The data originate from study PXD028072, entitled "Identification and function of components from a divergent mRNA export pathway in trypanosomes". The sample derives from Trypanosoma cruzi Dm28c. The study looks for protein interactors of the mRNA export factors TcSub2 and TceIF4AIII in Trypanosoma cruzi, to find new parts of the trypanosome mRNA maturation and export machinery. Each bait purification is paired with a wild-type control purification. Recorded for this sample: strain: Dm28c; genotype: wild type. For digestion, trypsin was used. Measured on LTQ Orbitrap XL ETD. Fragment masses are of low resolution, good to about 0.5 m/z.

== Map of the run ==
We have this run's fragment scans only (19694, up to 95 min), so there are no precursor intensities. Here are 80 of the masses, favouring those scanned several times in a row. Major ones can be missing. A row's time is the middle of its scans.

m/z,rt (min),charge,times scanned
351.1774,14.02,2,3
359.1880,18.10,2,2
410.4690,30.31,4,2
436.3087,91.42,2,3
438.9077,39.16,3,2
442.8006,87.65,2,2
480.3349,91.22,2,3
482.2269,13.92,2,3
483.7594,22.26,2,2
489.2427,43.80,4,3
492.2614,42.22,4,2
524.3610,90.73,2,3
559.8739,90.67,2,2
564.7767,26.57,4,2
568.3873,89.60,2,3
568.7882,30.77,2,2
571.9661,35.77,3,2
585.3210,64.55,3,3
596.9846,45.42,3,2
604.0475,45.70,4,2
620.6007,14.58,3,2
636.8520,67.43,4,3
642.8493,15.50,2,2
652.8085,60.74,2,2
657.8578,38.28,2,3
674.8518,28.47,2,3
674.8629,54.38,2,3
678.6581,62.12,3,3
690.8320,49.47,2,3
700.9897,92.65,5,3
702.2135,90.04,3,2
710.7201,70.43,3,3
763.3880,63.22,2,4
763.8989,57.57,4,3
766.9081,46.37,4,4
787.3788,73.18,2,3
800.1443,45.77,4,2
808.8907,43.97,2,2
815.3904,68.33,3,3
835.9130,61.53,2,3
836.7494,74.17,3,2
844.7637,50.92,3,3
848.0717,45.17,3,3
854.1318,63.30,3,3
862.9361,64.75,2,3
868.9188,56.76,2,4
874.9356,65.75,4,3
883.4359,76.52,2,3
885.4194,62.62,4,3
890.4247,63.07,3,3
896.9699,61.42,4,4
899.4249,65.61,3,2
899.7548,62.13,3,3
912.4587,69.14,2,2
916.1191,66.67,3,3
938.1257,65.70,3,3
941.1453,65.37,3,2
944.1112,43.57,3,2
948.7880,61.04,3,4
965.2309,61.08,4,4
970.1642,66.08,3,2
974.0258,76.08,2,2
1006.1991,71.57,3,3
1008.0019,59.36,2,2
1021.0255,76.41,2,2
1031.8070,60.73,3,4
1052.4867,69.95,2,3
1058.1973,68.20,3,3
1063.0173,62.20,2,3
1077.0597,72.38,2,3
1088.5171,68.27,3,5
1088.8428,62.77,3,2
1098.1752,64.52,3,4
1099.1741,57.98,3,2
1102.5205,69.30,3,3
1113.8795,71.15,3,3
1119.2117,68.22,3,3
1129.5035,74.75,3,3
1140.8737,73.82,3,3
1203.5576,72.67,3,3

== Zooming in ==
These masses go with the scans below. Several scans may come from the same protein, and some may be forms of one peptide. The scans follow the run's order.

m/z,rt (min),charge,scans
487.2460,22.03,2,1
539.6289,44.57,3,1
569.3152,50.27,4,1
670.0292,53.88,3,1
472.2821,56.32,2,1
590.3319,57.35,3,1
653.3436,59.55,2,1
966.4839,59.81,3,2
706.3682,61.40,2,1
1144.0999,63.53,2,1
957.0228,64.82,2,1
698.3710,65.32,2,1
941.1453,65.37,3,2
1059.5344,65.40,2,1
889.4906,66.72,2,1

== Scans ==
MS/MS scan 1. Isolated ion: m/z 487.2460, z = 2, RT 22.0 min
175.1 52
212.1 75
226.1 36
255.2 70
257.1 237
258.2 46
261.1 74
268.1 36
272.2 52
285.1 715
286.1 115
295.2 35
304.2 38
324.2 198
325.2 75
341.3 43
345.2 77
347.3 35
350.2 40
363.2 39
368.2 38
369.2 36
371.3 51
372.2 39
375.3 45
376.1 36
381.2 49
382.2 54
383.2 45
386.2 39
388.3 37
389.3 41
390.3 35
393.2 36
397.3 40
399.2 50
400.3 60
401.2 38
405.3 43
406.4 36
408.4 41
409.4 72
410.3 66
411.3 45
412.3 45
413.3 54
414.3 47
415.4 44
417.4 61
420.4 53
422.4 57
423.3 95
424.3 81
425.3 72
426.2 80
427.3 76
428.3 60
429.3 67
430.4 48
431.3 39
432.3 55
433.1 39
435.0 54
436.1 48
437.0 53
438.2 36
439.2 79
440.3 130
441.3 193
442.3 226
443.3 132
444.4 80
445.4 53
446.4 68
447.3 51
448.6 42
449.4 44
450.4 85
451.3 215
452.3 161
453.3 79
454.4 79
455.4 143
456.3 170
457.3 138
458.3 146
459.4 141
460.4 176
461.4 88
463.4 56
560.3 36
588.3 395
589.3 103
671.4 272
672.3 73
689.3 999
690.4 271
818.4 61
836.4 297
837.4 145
Ions assigned:
* 175.1 = y1+ +R
* 272.2 = y2+ +P
* 588.3 = y6+
* 689.3 = y7+ +T
* 836.4 = y8+ +F
* 285.1 = b2+ +HF
* 386.2 = b3+ +T
* 255.2 = y2-NH3+
* 426.2 = y4-H2O+
* 671.4 = y7-H2O+
* 818.4 = y8-H2O+
* 368.2 = b3-H2O+
* 257.1 = a2+
* 589.3 = y6+ M+1
* 690.4 = y7+ M+1
* 837.4 = y8+ M+1
Possible identities:
- HFTGSTAPR: 95%

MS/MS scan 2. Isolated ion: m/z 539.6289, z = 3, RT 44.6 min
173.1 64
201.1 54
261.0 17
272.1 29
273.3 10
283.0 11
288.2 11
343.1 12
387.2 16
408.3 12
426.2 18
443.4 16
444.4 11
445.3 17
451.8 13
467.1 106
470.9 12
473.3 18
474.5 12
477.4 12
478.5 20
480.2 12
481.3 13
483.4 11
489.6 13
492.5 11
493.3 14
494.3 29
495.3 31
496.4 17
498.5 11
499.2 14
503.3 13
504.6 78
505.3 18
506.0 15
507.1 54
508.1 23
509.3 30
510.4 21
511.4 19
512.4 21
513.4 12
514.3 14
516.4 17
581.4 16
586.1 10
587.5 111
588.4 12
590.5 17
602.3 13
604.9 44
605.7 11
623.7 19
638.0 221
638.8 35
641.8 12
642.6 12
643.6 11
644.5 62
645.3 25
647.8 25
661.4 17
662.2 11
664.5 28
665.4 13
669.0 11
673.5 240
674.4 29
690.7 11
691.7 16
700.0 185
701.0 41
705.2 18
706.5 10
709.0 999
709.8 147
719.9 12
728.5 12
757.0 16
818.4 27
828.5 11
Ions assigned:
* 818.4 = y7+
* 509.3 = y9++ +QA
* 638.0 = y12++ +TVG
* 673.5 = y13++ +A
* 709.0 = y14++ +A
* 201.1 = b2+ +SL
* 272.1 = b3+ +A
* 700.0 = y14-H2O++
* 467.1 = y14-H2O+++
* 173.1 = a2+
* 587.5 = y11++ or b13++
Possible identities:
- SLAATVGQAASSELRR: 90%

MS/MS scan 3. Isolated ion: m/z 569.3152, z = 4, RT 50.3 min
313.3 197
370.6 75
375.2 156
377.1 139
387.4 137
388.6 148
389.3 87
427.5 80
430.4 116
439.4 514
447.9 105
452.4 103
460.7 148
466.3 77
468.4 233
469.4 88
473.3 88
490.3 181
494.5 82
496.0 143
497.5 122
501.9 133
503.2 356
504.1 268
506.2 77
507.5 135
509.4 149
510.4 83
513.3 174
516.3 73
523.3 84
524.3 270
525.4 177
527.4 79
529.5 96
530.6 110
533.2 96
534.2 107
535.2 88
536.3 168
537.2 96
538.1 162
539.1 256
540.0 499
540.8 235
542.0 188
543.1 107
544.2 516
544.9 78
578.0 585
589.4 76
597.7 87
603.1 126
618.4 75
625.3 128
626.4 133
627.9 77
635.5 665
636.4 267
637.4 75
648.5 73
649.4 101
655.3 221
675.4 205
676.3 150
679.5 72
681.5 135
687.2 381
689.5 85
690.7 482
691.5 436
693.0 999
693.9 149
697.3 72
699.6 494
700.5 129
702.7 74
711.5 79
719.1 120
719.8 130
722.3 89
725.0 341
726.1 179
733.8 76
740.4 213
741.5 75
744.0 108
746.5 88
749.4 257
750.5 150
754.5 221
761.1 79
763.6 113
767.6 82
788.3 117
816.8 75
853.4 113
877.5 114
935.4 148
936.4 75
Ions assigned:
* 387.4 = y3+ +LVR
* 524.3 = y4+ +H
* 740.4 = y6+ +DT
* 853.4 = y7+ +L
* 578.0 = y10++ +GPF
* 635.5 = y11++ +D
* 699.6 = y12++ +Q
* 763.6 = y13++ +Q
* 693.0 = y18+++
* 468.4 = b4+
* 749.4 = b7+ +PAL
* 877.5 = b8+ +Q
* 439.4 = b8++
* 503.2 = b9++ +Q
* 589.4 = b11++ +DG
* 711.5 = b13++ +PF
* 506.2 = y4-H2O+
* 618.4 = b6-H2O+
* 469.4 = b4+ M+1
* 741.5 = y6+ M+1
* 750.5 = b7+ M+1
Possible identities:
- TPLRPALQQDGPFLDTHLVR: 99%

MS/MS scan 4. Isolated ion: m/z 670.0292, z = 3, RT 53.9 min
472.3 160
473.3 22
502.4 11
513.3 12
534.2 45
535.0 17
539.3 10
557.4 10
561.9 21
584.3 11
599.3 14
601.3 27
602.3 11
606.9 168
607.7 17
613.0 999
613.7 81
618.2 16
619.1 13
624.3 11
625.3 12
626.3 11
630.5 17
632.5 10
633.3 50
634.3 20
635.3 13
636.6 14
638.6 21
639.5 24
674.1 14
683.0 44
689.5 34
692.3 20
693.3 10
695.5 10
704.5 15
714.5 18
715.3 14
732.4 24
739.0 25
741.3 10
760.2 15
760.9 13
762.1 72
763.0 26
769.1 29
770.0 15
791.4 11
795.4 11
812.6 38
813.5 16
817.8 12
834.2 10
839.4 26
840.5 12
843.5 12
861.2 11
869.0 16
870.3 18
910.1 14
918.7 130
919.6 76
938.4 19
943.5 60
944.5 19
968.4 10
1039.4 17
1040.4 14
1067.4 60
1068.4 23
Ions assigned:
* 472.3 = y4+
* 601.3 = y5+ +E
* 762.1 = y13++
* 812.6 = y14++ +T
* 918.7 = y16++ +PD
* 613.0 = y16+++
* 769.1 = b14++
* 606.9 = y16-H2O+++
* 473.3 = y4+ M+1
* 602.3 = y5+ M+1
Possible identities:
- TAPDTPIRVDVELEPSLR: 99%

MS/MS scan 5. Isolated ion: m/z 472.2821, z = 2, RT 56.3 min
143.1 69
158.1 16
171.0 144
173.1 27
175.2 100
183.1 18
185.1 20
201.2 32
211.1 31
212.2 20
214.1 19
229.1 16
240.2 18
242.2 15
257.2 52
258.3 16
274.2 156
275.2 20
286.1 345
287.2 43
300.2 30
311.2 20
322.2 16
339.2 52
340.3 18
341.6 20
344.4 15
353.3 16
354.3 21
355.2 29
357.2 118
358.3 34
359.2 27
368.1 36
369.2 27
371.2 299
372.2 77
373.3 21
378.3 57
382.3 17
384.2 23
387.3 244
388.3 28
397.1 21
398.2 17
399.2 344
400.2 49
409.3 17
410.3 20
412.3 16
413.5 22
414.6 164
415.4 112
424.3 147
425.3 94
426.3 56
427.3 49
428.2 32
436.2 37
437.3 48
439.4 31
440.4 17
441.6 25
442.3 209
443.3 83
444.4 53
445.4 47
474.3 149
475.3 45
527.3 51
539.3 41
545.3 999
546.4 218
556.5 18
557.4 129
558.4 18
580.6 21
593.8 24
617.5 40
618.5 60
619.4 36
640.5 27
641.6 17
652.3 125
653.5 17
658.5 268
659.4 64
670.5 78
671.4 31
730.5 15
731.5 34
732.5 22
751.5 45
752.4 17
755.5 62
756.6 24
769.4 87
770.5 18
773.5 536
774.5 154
Ions assigned:
* 175.2 = y1+ +R
* 274.2 = y2+ +V
* 387.3 = y3+ +I
* 474.3 = y4+ +S
* 545.3 = y5+ +A
* 658.5 = y6+ +L
* 773.5 = y7+ +D
* 171.0 = b2+ +GL
* 286.1 = b3+ +D
* 399.2 = b4+ +L
* 557.4 = b6+ +AS
* 670.5 = b7+ +I
* 769.4 = b8+ +V
* 257.2 = y2-NH3+
* 527.3 = y5-H2O+
* 640.5 = y6-H2O+
* 755.5 = y7-H2O+
* 539.3 = b6-H2O+
* 652.3 = b7-H2O+
* 751.5 = b8-H2O+
* 143.1 = a2+
* 442.3 = a5+
* 388.3 = y3+ M+1
* 400.2 = b4+ M+1
* 475.3 = y4+ M+1
* 546.4 = y5+ M+1
* 558.4 = b6+ M+1
* 659.4 = y6+ M+1
* 671.4 = b7+ M+1
* 752.4 = b8-H2O+ M+1
* 756.6 = y7-H2O+ M+1
* 770.5 = b8+ M+1
* 774.5 = y7+ M+1
Possible identities:
- GLDLASIVR: 99%

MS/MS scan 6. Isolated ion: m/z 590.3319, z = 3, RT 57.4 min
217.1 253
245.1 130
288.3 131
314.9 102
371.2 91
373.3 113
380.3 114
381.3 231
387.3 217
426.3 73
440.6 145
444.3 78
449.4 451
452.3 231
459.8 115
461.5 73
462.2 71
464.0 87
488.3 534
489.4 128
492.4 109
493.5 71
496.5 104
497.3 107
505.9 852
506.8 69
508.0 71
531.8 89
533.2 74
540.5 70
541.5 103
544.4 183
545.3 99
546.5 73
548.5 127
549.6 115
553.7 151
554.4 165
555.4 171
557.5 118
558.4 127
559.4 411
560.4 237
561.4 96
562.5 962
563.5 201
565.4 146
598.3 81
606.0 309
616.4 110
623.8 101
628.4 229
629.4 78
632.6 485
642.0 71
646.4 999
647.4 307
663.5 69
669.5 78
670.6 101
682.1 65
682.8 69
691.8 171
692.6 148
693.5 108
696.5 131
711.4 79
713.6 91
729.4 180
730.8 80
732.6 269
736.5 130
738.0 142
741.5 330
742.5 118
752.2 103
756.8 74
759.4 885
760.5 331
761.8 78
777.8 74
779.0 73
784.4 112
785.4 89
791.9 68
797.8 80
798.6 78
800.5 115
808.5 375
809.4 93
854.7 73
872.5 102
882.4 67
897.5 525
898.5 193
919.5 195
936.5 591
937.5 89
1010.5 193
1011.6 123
Ions assigned:
* 288.3 = y2+ +IR
* 387.3 = y3+ +V
* 488.3 = y4+ +T
* 559.4 = y5+ +A
* 646.4 = y6+ +S
* 759.4 = y7+ +L
* 872.5 = y8+ +I
* 557.5 = y10++ +QL
* 663.5 = y12++ +PD
* 791.9 = y14++ +KE
* 444.3 = b4+
* 784.4 = b7+ +PDQ
* 897.5 = b8+ +L
* 449.4 = b8++
* 1010.5 = b9+ +I
* 505.9 = b9++
* 562.5 = b10++ +L
* 606.0 = b11++ +S
* 691.8 = b13++ +AT
* 741.5 = b14++ +V
* 426.3 = b4-H2O+
* 632.6 = b12-H2O++
* 682.8 = b13-H2O++
* 489.4 = y4+ M+1
* 647.4 = y6+ M+1
* 760.5 = y7+ M+1
* 898.5 = b8+ M+1
* 1011.6 = b9+ M+1
Possible identities:
- DAKEPDQLILSATVIR: 99%

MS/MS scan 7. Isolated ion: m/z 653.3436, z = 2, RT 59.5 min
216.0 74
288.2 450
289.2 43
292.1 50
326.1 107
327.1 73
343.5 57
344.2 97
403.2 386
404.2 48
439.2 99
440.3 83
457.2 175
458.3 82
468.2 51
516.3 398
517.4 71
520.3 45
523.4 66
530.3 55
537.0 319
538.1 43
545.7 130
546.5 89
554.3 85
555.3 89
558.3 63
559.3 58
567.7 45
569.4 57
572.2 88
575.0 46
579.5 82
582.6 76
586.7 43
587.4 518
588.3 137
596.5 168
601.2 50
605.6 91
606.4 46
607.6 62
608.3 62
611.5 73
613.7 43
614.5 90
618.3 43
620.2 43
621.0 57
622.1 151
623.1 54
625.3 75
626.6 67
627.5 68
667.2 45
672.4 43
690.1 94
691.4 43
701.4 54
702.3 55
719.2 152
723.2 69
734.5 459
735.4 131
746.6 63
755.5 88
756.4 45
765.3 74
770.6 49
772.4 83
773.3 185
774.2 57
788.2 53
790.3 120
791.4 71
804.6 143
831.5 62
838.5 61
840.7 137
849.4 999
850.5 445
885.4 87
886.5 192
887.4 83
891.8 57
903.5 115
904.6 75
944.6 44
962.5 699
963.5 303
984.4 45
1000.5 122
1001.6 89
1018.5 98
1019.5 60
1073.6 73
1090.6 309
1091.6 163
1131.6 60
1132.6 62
Ions assigned:
* 288.2 = y2+ +LR
* 403.2 = y3+ +D
* 516.3 = y4+ +L
* 587.4 = y5+ +A
* 734.5 = y6+ +F
* 849.4 = y7+ +D
* 962.5 = y8+ +L
* 1090.6 = y9+ +Q
* 545.7 = y9++
* 596.5 = y10++ +T
* 216.0 = b2+ +NT
* 344.2 = b3+ +Q
* 457.2 = b4+ +L
* 572.2 = b5+ +D
* 719.2 = b6+ +F
* 790.3 = b7+ +A
* 903.5 = b8+ +L
* 1018.5 = b9+ +D
* 1131.6 = b10+ +L
* 569.4 = y5-H2O+
* 831.5 = y7-H2O+
* 1073.6 = y9-NH3+
* 537.0 = y9-H2O++
* 326.1 = b3-H2O+
* 439.2 = b4-H2O+
* 554.3 = b5-H2O+
* 555.3 = b5-NH3+
* 701.4 = b6-H2O+
* 702.3 = b6-NH3+
* 772.4 = b7-H2O+
* 773.3 = b7-NH3+
* 885.4 = b8-H2O+
* 1000.5 = b9-H2O+
* 404.2 = y3+ M+1
* 517.4 = y4+ M+1
* 588.3 = y5+ M+1
* 735.4 = y6+ M+1
* 774.2 = b7-NH3+ M+1
* 791.4 = b7+ M+1
* 850.5 = y7+ M+1
* 904.6 = b8+ M+1
* 963.5 = y8+ M+1
* 1001.6 = b9-H2O+ M+1
* 1019.5 = b9+ M+1
* 1091.6 = y9+ M+1
Possible identities:
- NTQLDFALDLR: 99%

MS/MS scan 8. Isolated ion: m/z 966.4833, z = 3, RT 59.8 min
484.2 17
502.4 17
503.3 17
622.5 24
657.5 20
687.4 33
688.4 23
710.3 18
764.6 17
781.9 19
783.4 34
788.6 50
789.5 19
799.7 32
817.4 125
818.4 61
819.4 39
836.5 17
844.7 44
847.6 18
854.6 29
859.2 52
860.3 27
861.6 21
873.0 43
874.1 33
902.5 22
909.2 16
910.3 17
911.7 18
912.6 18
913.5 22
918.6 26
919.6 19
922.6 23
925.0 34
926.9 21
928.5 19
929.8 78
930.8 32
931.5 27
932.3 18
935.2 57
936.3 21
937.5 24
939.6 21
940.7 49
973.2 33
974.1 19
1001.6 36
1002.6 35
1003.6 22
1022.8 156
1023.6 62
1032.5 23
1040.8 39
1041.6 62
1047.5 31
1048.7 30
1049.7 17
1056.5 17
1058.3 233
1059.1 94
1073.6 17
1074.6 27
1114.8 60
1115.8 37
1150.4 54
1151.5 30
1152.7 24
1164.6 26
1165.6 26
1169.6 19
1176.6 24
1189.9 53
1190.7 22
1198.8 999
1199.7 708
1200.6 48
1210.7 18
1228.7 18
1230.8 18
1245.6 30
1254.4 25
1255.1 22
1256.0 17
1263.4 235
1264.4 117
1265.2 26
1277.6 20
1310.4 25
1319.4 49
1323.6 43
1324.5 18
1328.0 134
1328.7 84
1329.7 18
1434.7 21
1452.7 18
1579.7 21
Ions assigned:
* 817.4 = y7+
* 1047.5 = y9+ +TE
* 1176.6 = y10+ +E
* 1323.6 = y11+ +F
* 844.7 = y14++ +HVQ
* 873.0 = y15++ +G
* 973.2 = y17++ +SL
* 1022.8 = y18++ +V
* 1058.3 = y19++ +A
* 1114.8 = y20++ +L
* 1198.8 = y22++ +PA
* 1263.4 = y23++ +E
* 1328.0 = y24++ +E
* 783.4 = b8+
* 854.6 = b9+ +A
* 861.6 = b17++
* 818.4 = y7+ M+1
* 1324.5 = y11+ M+1
Possible identities:
- GSVEEPALAVSLGHVQFETEPLTETEK: 99%

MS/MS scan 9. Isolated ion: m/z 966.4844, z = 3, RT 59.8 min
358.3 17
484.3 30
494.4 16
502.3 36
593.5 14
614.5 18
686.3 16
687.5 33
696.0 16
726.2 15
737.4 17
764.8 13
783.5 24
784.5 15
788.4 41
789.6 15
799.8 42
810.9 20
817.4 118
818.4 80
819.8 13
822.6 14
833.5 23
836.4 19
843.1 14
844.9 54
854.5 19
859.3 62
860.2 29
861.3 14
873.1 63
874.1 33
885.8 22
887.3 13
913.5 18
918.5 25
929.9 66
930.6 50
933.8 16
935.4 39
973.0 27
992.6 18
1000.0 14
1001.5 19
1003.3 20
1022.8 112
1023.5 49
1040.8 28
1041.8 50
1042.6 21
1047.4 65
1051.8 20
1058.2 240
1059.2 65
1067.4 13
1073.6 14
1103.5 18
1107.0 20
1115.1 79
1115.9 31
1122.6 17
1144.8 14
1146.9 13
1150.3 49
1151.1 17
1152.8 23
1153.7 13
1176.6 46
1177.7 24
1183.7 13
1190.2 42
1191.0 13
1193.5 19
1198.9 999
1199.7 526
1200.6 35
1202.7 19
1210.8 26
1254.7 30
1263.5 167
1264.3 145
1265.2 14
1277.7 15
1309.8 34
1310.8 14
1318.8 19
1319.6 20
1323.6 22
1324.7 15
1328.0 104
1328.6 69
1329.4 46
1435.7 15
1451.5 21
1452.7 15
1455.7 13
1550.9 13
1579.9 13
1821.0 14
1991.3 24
The same precursor as scan 8 and at about the same time. Shared peaks include scan 8's y11+, y15++, y17++, y18++, y19++, y22++, y23++ and y24++.
Ions assigned:
* 817.4 = y7+
* 1047.4 = y9+ +TE
* 1176.6 = y10+ +E
* 1323.6 = y11+ +F
* 1451.5 = y12+ +Q
* 873.1 = y15++ +GHV
* 973.0 = y17++ +SL
* 1022.8 = y18++ +V
* 1058.2 = y19++ +A
* 1150.3 = y21++ +AL
* 1198.9 = y22++ +P
* 1263.5 = y23++ +E
* 1328.0 = y24++ +E
* 502.3 = b5+
* 783.5 = b8+ +PAL
* 1210.8 = b13+
* 484.3 = b5-H2O+
* 935.4 = b10-H2O+
* 784.5 = b8+ M+1
* 818.4 = y7+ M+1
* 1177.7 = y10+ M+1
* 1324.7 = y11+ M+1
* 1452.7 = y12+ M+1
Possible identities:
- GSVEEPALAVSLGHVQFETEPLTETEK: 99%

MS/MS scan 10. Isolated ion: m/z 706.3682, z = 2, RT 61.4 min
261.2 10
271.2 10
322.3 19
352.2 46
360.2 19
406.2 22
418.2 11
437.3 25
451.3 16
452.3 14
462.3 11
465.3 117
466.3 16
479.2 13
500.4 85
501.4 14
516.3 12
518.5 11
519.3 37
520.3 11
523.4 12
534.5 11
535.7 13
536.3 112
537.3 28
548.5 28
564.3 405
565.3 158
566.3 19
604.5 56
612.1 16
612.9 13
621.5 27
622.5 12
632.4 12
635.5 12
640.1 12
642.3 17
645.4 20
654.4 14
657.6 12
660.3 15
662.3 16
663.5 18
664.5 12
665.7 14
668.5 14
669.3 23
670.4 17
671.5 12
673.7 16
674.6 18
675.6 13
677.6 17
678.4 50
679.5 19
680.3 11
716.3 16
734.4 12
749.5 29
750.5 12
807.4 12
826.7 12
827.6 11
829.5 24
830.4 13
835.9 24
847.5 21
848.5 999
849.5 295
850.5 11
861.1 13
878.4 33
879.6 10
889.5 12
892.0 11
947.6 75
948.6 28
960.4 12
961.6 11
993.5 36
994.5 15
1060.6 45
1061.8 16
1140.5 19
Ions assigned:
* 848.5 = y8+
* 947.6 = y9+ +V
* 1060.6 = y10+ +L
* 352.2 = b3+ +GFM(+15.99)
* 465.3 = b4+ +L
* 564.3 = b5+ +V
* 437.3 = a4+
* 536.3 = a5+
* 466.3 = b4+ M+1
* 565.3 = b5+ M+1
* 849.5 = y8+ M+1
* 948.6 = y9+ M+1
* 1061.8 = y10+ M+1
Possible identities:
- GFM(+15.99)LVPEVAFSAK: 99%

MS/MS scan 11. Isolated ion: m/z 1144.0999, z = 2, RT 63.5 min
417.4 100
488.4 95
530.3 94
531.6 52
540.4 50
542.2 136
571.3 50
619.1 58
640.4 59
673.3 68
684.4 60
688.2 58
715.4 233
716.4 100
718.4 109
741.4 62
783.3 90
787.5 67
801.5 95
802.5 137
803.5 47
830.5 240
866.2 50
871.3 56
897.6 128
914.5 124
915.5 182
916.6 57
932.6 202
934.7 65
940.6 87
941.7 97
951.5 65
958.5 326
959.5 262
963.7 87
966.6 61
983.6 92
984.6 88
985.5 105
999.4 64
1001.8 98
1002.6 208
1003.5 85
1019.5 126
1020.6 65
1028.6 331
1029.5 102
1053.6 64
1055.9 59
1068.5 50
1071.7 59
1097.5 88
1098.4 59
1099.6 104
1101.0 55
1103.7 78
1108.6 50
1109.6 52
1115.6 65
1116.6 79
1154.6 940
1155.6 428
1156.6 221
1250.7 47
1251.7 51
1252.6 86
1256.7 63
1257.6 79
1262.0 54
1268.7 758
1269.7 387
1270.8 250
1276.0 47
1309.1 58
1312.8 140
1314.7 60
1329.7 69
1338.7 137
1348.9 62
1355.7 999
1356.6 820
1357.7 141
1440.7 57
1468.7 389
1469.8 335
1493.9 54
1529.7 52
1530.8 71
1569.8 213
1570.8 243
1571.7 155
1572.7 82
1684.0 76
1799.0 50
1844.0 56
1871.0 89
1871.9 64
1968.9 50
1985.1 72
Ions assigned:
* 417.4 = y3+ +LER
* 530.3 = y4+ +L
* 715.4 = y6+ +NA
* 830.5 = y7+ +D
* 958.5 = y8+ +Q
* 1154.6 = y10+ +PV
* 1268.7 = y11+ +N
* 1355.7 = y12+ +S
* 1468.7 = y13+ +L
* 1569.8 = y14+ +T
* 963.7 = y17++ +ENL
* 718.4 = b6+
* 932.6 = b8+ +TL
* 1019.5 = b9+ +S
* 1329.7 = b12+ +NPV
* 1871.0 = b17+
* 1250.7 = y11-H2O+
* 1251.7 = y11-NH3+
* 1338.7 = y12-NH3+
* 801.5 = b7-H2O+
* 802.5 = b7-NH3+
* 914.5 = b8-H2O+
* 915.5 = b8-NH3+
* 1002.6 = b9-NH3+
* 1115.6 = b10-H2O+
* 1116.6 = b10-NH3+
* 1440.7 = b13-NH3+
* 716.4 = y6+ M+1
* 803.5 = b7-NH3+ M+1
* 916.6 = b8-NH3+ M+1
* 1003.5 = b9-NH3+ M+1
* 1020.6 = b9+ M+1
* 1155.6 = y10+ M+1
* 1269.7 = y11+ M+1
* 1356.6 = y12+ M+1
* 1469.8 = y13+ M+1
* 1570.8 = y14+ M+1
* 1871.9 = b17+ M+1
Possible identities:
- FITENLTLSNPVQDNALLER: 99%

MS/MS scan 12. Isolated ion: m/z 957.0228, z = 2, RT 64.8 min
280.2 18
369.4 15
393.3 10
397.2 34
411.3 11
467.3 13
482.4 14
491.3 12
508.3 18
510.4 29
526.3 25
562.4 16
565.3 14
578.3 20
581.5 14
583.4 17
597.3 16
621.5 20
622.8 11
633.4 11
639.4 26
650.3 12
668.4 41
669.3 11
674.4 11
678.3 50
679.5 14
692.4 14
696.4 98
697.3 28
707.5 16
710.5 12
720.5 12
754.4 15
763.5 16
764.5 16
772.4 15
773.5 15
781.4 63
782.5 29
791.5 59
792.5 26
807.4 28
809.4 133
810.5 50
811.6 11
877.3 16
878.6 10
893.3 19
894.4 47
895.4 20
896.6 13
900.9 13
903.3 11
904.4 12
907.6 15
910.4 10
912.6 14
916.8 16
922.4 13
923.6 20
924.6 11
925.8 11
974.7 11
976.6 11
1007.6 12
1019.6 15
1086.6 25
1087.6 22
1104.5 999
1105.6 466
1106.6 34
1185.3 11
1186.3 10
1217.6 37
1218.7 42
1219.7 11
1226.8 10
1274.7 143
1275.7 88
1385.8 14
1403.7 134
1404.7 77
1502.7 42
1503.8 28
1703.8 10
Ions assigned:
* 807.4 = y8+
* 894.4 = y9+ +S
* 1104.5 = y11+ +PL
* 1217.6 = y12+ +I
* 1274.7 = y13+ +G
* 1403.7 = y14+ +E
* 1502.7 = y15+ +V
* 510.4 = b5+
* 639.4 = b6+ +E
* 696.4 = b7+ +G
* 809.4 = b8+ +I
* 1106.6 = b11+ +PLS
* 1086.6 = y11-H2O+
* 678.3 = b7-H2O+
* 791.5 = b8-H2O+
* 668.4 = a7+
* 781.4 = a8+
* 679.5 = b7-H2O+ M+1
* 697.3 = b7+ M+1
* 792.5 = b8-H2O+ M+1
* 810.5 = b8+ M+1
* 895.4 = y9+ M+1
* 1105.6 = y11+ M+1
* 1275.7 = y13+ M+1
* 1503.8 = y15+ M+1
Possible identities:
- LPSLVEGIPLSSSAASAWK: 99%

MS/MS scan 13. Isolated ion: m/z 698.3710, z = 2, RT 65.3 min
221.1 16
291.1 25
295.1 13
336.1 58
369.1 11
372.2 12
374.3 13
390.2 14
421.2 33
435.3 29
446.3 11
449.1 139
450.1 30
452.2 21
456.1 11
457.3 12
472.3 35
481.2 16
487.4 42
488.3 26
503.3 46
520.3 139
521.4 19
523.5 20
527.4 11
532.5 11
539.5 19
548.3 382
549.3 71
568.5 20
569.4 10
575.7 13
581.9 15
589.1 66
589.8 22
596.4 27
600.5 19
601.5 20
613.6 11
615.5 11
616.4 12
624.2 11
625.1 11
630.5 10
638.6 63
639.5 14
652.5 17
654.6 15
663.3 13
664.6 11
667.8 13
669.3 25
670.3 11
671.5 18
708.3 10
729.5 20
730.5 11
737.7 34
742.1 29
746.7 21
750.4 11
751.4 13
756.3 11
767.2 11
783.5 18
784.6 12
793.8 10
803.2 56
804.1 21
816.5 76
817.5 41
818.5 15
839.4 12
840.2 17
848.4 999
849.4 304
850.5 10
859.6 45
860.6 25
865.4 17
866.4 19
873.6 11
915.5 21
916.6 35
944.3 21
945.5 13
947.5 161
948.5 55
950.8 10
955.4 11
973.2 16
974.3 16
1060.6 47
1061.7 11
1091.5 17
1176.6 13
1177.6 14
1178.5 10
Relative to scan 10, this peptide measures about 15.99 Da lighter. Recurring here: that scan's y8+, y9+ and y10+. Shifted by that mass: that scan's b3+ to 336.1, b4+ to 449.1, b5+ to 548.3.
Ions assigned:
* 452.2 = y4+
* 848.4 = y8+
* 947.5 = y9+ +V
* 1060.6 = y10+ +L
* 596.4 = y11++ +M
* 336.1 = b3+ +GFM
* 449.1 = b4+ +L
* 548.3 = b5+ +V
* 944.3 = b9+
* 435.3 = y4-NH3+
* 421.2 = a4+
* 520.3 = a5+
* 450.1 = b4+ M+1
* 549.3 = b5+ M+1
* 849.4 = y8+ M+1
* 945.5 = b9+ M+1
* 948.5 = y9+ M+1
* 1061.7 = y10+ M+1
Possible identities:
- GFMLVPEVAFSAK: 99%

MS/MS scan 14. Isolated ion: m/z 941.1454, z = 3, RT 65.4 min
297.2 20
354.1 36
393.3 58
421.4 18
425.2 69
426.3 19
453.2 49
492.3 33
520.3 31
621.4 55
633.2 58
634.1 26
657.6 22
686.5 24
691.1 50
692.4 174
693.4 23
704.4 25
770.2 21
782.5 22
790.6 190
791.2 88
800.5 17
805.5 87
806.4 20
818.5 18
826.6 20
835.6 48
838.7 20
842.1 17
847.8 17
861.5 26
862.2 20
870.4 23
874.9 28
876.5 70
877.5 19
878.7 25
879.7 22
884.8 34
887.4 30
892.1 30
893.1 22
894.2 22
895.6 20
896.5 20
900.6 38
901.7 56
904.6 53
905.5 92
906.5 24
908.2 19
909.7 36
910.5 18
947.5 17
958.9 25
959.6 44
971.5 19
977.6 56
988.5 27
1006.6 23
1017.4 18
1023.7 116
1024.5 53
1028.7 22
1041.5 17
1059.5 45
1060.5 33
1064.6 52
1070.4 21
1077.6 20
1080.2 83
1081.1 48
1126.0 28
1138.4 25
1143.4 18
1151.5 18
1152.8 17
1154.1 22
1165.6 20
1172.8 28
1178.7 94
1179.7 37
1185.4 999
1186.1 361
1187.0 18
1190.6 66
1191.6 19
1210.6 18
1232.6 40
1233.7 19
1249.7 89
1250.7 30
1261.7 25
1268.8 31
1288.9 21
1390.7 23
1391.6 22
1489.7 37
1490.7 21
Ions assigned:
* 835.6 = y15++
* 1023.7 = y18++ +EC(+57.02)S
* 1080.2 = y19++ +L
* 1185.4 = y21++ +PL
* 790.6 = y21+++
* 354.1 = b4+
* 453.2 = b5+ +V
* 905.5 = b9+
* 1249.7 = y11-NH3+
* 887.4 = b9-H2O+
* 791.2 = y14-H2O++ or y14-NH3++
* 906.5 = b9+ M+1
* 1250.7 = y11-NH3+ M+1
Possible identities:
- (-17.03)-QQGGVPLLEC(+57.02)SAAFNPIDAQKEPQLK: 90%

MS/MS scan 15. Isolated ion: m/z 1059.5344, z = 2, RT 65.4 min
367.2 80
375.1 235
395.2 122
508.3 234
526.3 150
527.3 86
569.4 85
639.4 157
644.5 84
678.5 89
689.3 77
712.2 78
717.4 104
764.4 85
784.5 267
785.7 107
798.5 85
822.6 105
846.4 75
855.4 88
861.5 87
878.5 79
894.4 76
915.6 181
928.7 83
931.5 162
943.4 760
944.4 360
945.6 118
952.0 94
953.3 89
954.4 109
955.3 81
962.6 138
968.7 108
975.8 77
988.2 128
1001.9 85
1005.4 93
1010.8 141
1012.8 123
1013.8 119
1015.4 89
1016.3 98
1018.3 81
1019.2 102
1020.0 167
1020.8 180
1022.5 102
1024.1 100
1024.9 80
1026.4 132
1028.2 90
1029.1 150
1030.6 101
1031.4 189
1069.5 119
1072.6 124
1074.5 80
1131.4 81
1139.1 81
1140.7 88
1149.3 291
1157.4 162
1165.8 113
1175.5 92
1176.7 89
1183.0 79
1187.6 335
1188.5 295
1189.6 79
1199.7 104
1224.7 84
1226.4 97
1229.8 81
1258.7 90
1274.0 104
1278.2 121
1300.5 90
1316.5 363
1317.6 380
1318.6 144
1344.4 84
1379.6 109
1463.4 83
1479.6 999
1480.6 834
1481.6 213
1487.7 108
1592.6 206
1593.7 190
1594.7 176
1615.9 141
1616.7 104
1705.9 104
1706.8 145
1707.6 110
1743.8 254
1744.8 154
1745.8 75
Ions assigned:
* 375.1 = y3+ +PMK
* 717.4 = y6+ +TLQ
* 846.4 = y7+ +E
* 943.4 = y8+ +P
* 1072.6 = y9+ +E
* 1187.6 = y10+ +D
* 1316.5 = y11+ +E
* 1479.6 = y12+ +Y
* 1592.6 = y13+ +I
* 1705.9 = y14+ +L
* 526.3 = b5+
* 639.4 = b6+ +I
* 931.5 = b8+ +YE
* 1175.5 = b10+ +DE
* 1615.9 = b14+
* 1743.8 = b15+ +Q
* 395.2 = b4-H2O+
* 508.3 = b5-H2O+
* 944.4 = y8+ M+1
* 1188.5 = y10+ M+1
* 1480.6 = y12+ M+1
* 1593.7 = y13+ M+1
* 1616.7 = b14+ M+1
* 1744.8 = b15+ M+1
Possible identities:
- ELGILIYEDEPETLQPMK: 99%

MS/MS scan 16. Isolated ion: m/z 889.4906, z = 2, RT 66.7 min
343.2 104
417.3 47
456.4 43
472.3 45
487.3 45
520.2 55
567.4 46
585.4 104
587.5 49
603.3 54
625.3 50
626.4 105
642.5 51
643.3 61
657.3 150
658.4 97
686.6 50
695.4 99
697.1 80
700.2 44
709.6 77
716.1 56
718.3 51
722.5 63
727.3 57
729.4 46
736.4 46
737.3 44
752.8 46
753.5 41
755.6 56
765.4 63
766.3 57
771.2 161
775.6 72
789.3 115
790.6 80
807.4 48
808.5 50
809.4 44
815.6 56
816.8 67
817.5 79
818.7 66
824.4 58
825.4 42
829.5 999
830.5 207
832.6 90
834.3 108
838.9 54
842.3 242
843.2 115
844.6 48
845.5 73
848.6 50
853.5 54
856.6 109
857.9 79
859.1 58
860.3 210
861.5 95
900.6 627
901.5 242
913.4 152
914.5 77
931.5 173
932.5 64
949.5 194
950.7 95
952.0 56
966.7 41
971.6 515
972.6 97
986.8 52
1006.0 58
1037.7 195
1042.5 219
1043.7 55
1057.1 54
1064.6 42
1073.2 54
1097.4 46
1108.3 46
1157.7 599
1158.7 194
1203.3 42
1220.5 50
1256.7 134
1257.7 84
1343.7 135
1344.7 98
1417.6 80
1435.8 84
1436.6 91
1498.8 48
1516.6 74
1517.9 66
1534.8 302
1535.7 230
Ions assigned:
* 343.2 = y3+ +VPK
* 456.4 = y4+ +I
* 829.5 = y7+ +PYI
* 900.6 = y8+ +A
* 971.6 = y9+ +A
* 1042.5 = y10+ +A
* 1157.7 = y11+ +D
* 1256.7 = y12+ +V
* 1343.7 = y13+ +S
* 736.4 = b7+
* 807.4 = b8+ +A
* 949.5 = b10+ +AA
* 1435.8 = b14+
* 1534.8 = b15+ +V
* 417.3 = b4-H2O+
* 603.3 = b6-H2O+
* 718.3 = b7-H2O+
* 789.3 = b8-H2O+
* 860.3 = b9-H2O+
* 931.5 = b10-H2O+
* 1417.6 = b14-H2O+
* 830.5 = y7+ M+1
* 861.5 = b9-H2O+ M+1
* 901.5 = y8+ M+1
* 932.5 = b10-H2O+ M+1
* 972.6 = y9+ M+1
* 1043.7 = y10+ M+1
* 1158.7 = y11+ M+1
* 1257.7 = y12+ M+1
* 1344.7 = y13+ M+1
* 1436.6 = b14+ M+1
* 1535.7 = b15+ M+1
Possible identities:
- SFSISVDAAAPYIIVPK: 99%

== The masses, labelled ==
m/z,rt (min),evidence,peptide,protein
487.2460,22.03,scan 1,HFTGSTAPR,"N-terminal region of Chorein, a TM vesicle-mediated sorter family protein (A0A2V2XI44)"
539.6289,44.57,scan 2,SLAATVGQAASSELRR,"N-terminal region of Chorein, a TM vesicle-mediated sorter family protein (A0A2V2XI44)"
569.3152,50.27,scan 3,TPLRPALQQDGPFLDTHLVR,"N-terminal region of Chorein, a TM vesicle-mediated sorter family protein (A0A2V2XI44)"
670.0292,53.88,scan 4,TAPDTPIRVDVELEPSLR,"N-terminal region of Chorein, a TM vesicle-mediated sorter family protein (A0A2V2XI44)"
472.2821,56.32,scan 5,GLDLASIVR,"N-terminal region of Chorein, a TM vesicle-mediated sorter family protein (A0A2V2XI44)"
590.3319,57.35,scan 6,DAKEPDQLILSATVIR,"N-terminal region of Chorein, a TM vesicle-mediated sorter family protein (A0A2V2XI44)"
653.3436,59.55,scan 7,NTQLDFALDLR,"N-terminal region of Chorein, a TM vesicle-mediated sorter family protein (A0A2V2XI44)"
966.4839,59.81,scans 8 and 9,GSVEEPALAVSLGHVQFETEPLTETEK,"N-terminal region of Chorein, a TM vesicle-mediated sorter family protein (A0A2V2XI44)"
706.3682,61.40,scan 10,GFM(+15.99)LVPEVAFSAK,"N-terminal region of Chorein, a TM vesicle-mediated sorter family protein (A0A2V2XI44)"
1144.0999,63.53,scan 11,FITENLTLSNPVQDNALLER,"N-terminal region of Chorein, a TM vesicle-mediated sorter family protein (A0A2V2XI44)"
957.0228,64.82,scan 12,LPSLVEGIPLSSSAASAWK,"N-terminal region of Chorein, a TM vesicle-mediated sorter family protein (A0A2V2XI44)"
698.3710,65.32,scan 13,GFMLVPEVAFSAK,"N-terminal region of Chorein, a TM vesicle-mediated sorter family protein (A0A2V2XI44)"
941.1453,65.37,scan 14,(-17.03)-QQGGVPLLEC(+57.02)SAAFNPIDAQKEPQLK,"N-terminal region of Chorein, a TM vesicle-mediated sorter family protein (A0A2V2XI44)"
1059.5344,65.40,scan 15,ELGILIYEDEPETLQPMK,"N-terminal region of Chorein, a TM vesicle-mediated sorter family protein (A0A2V2XI44)"
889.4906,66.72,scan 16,SFSISVDAAAPYIIVPK,"N-terminal region of Chorein, a TM vesicle-mediated sorter family protein (A0A2V2XI44)"

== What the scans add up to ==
- Scans 1, 2, 3, 4, 5, 6, 7, 8, 9, 10, 11, 12, 13, 14, 15 and 16: 14 peptides of N-terminal region of Chorein, a TM vesicle-mediated sorter family protein (C3747_6g529, A0A2V2XI44). These scans cover residues 628-666, 688-724, 749-757, 761-776, 783-799, 803-829, 875-887, 1020-1037, 1072-1087, 1092-1109, 1154-1162 and 1309-1328 of its 4888 residues.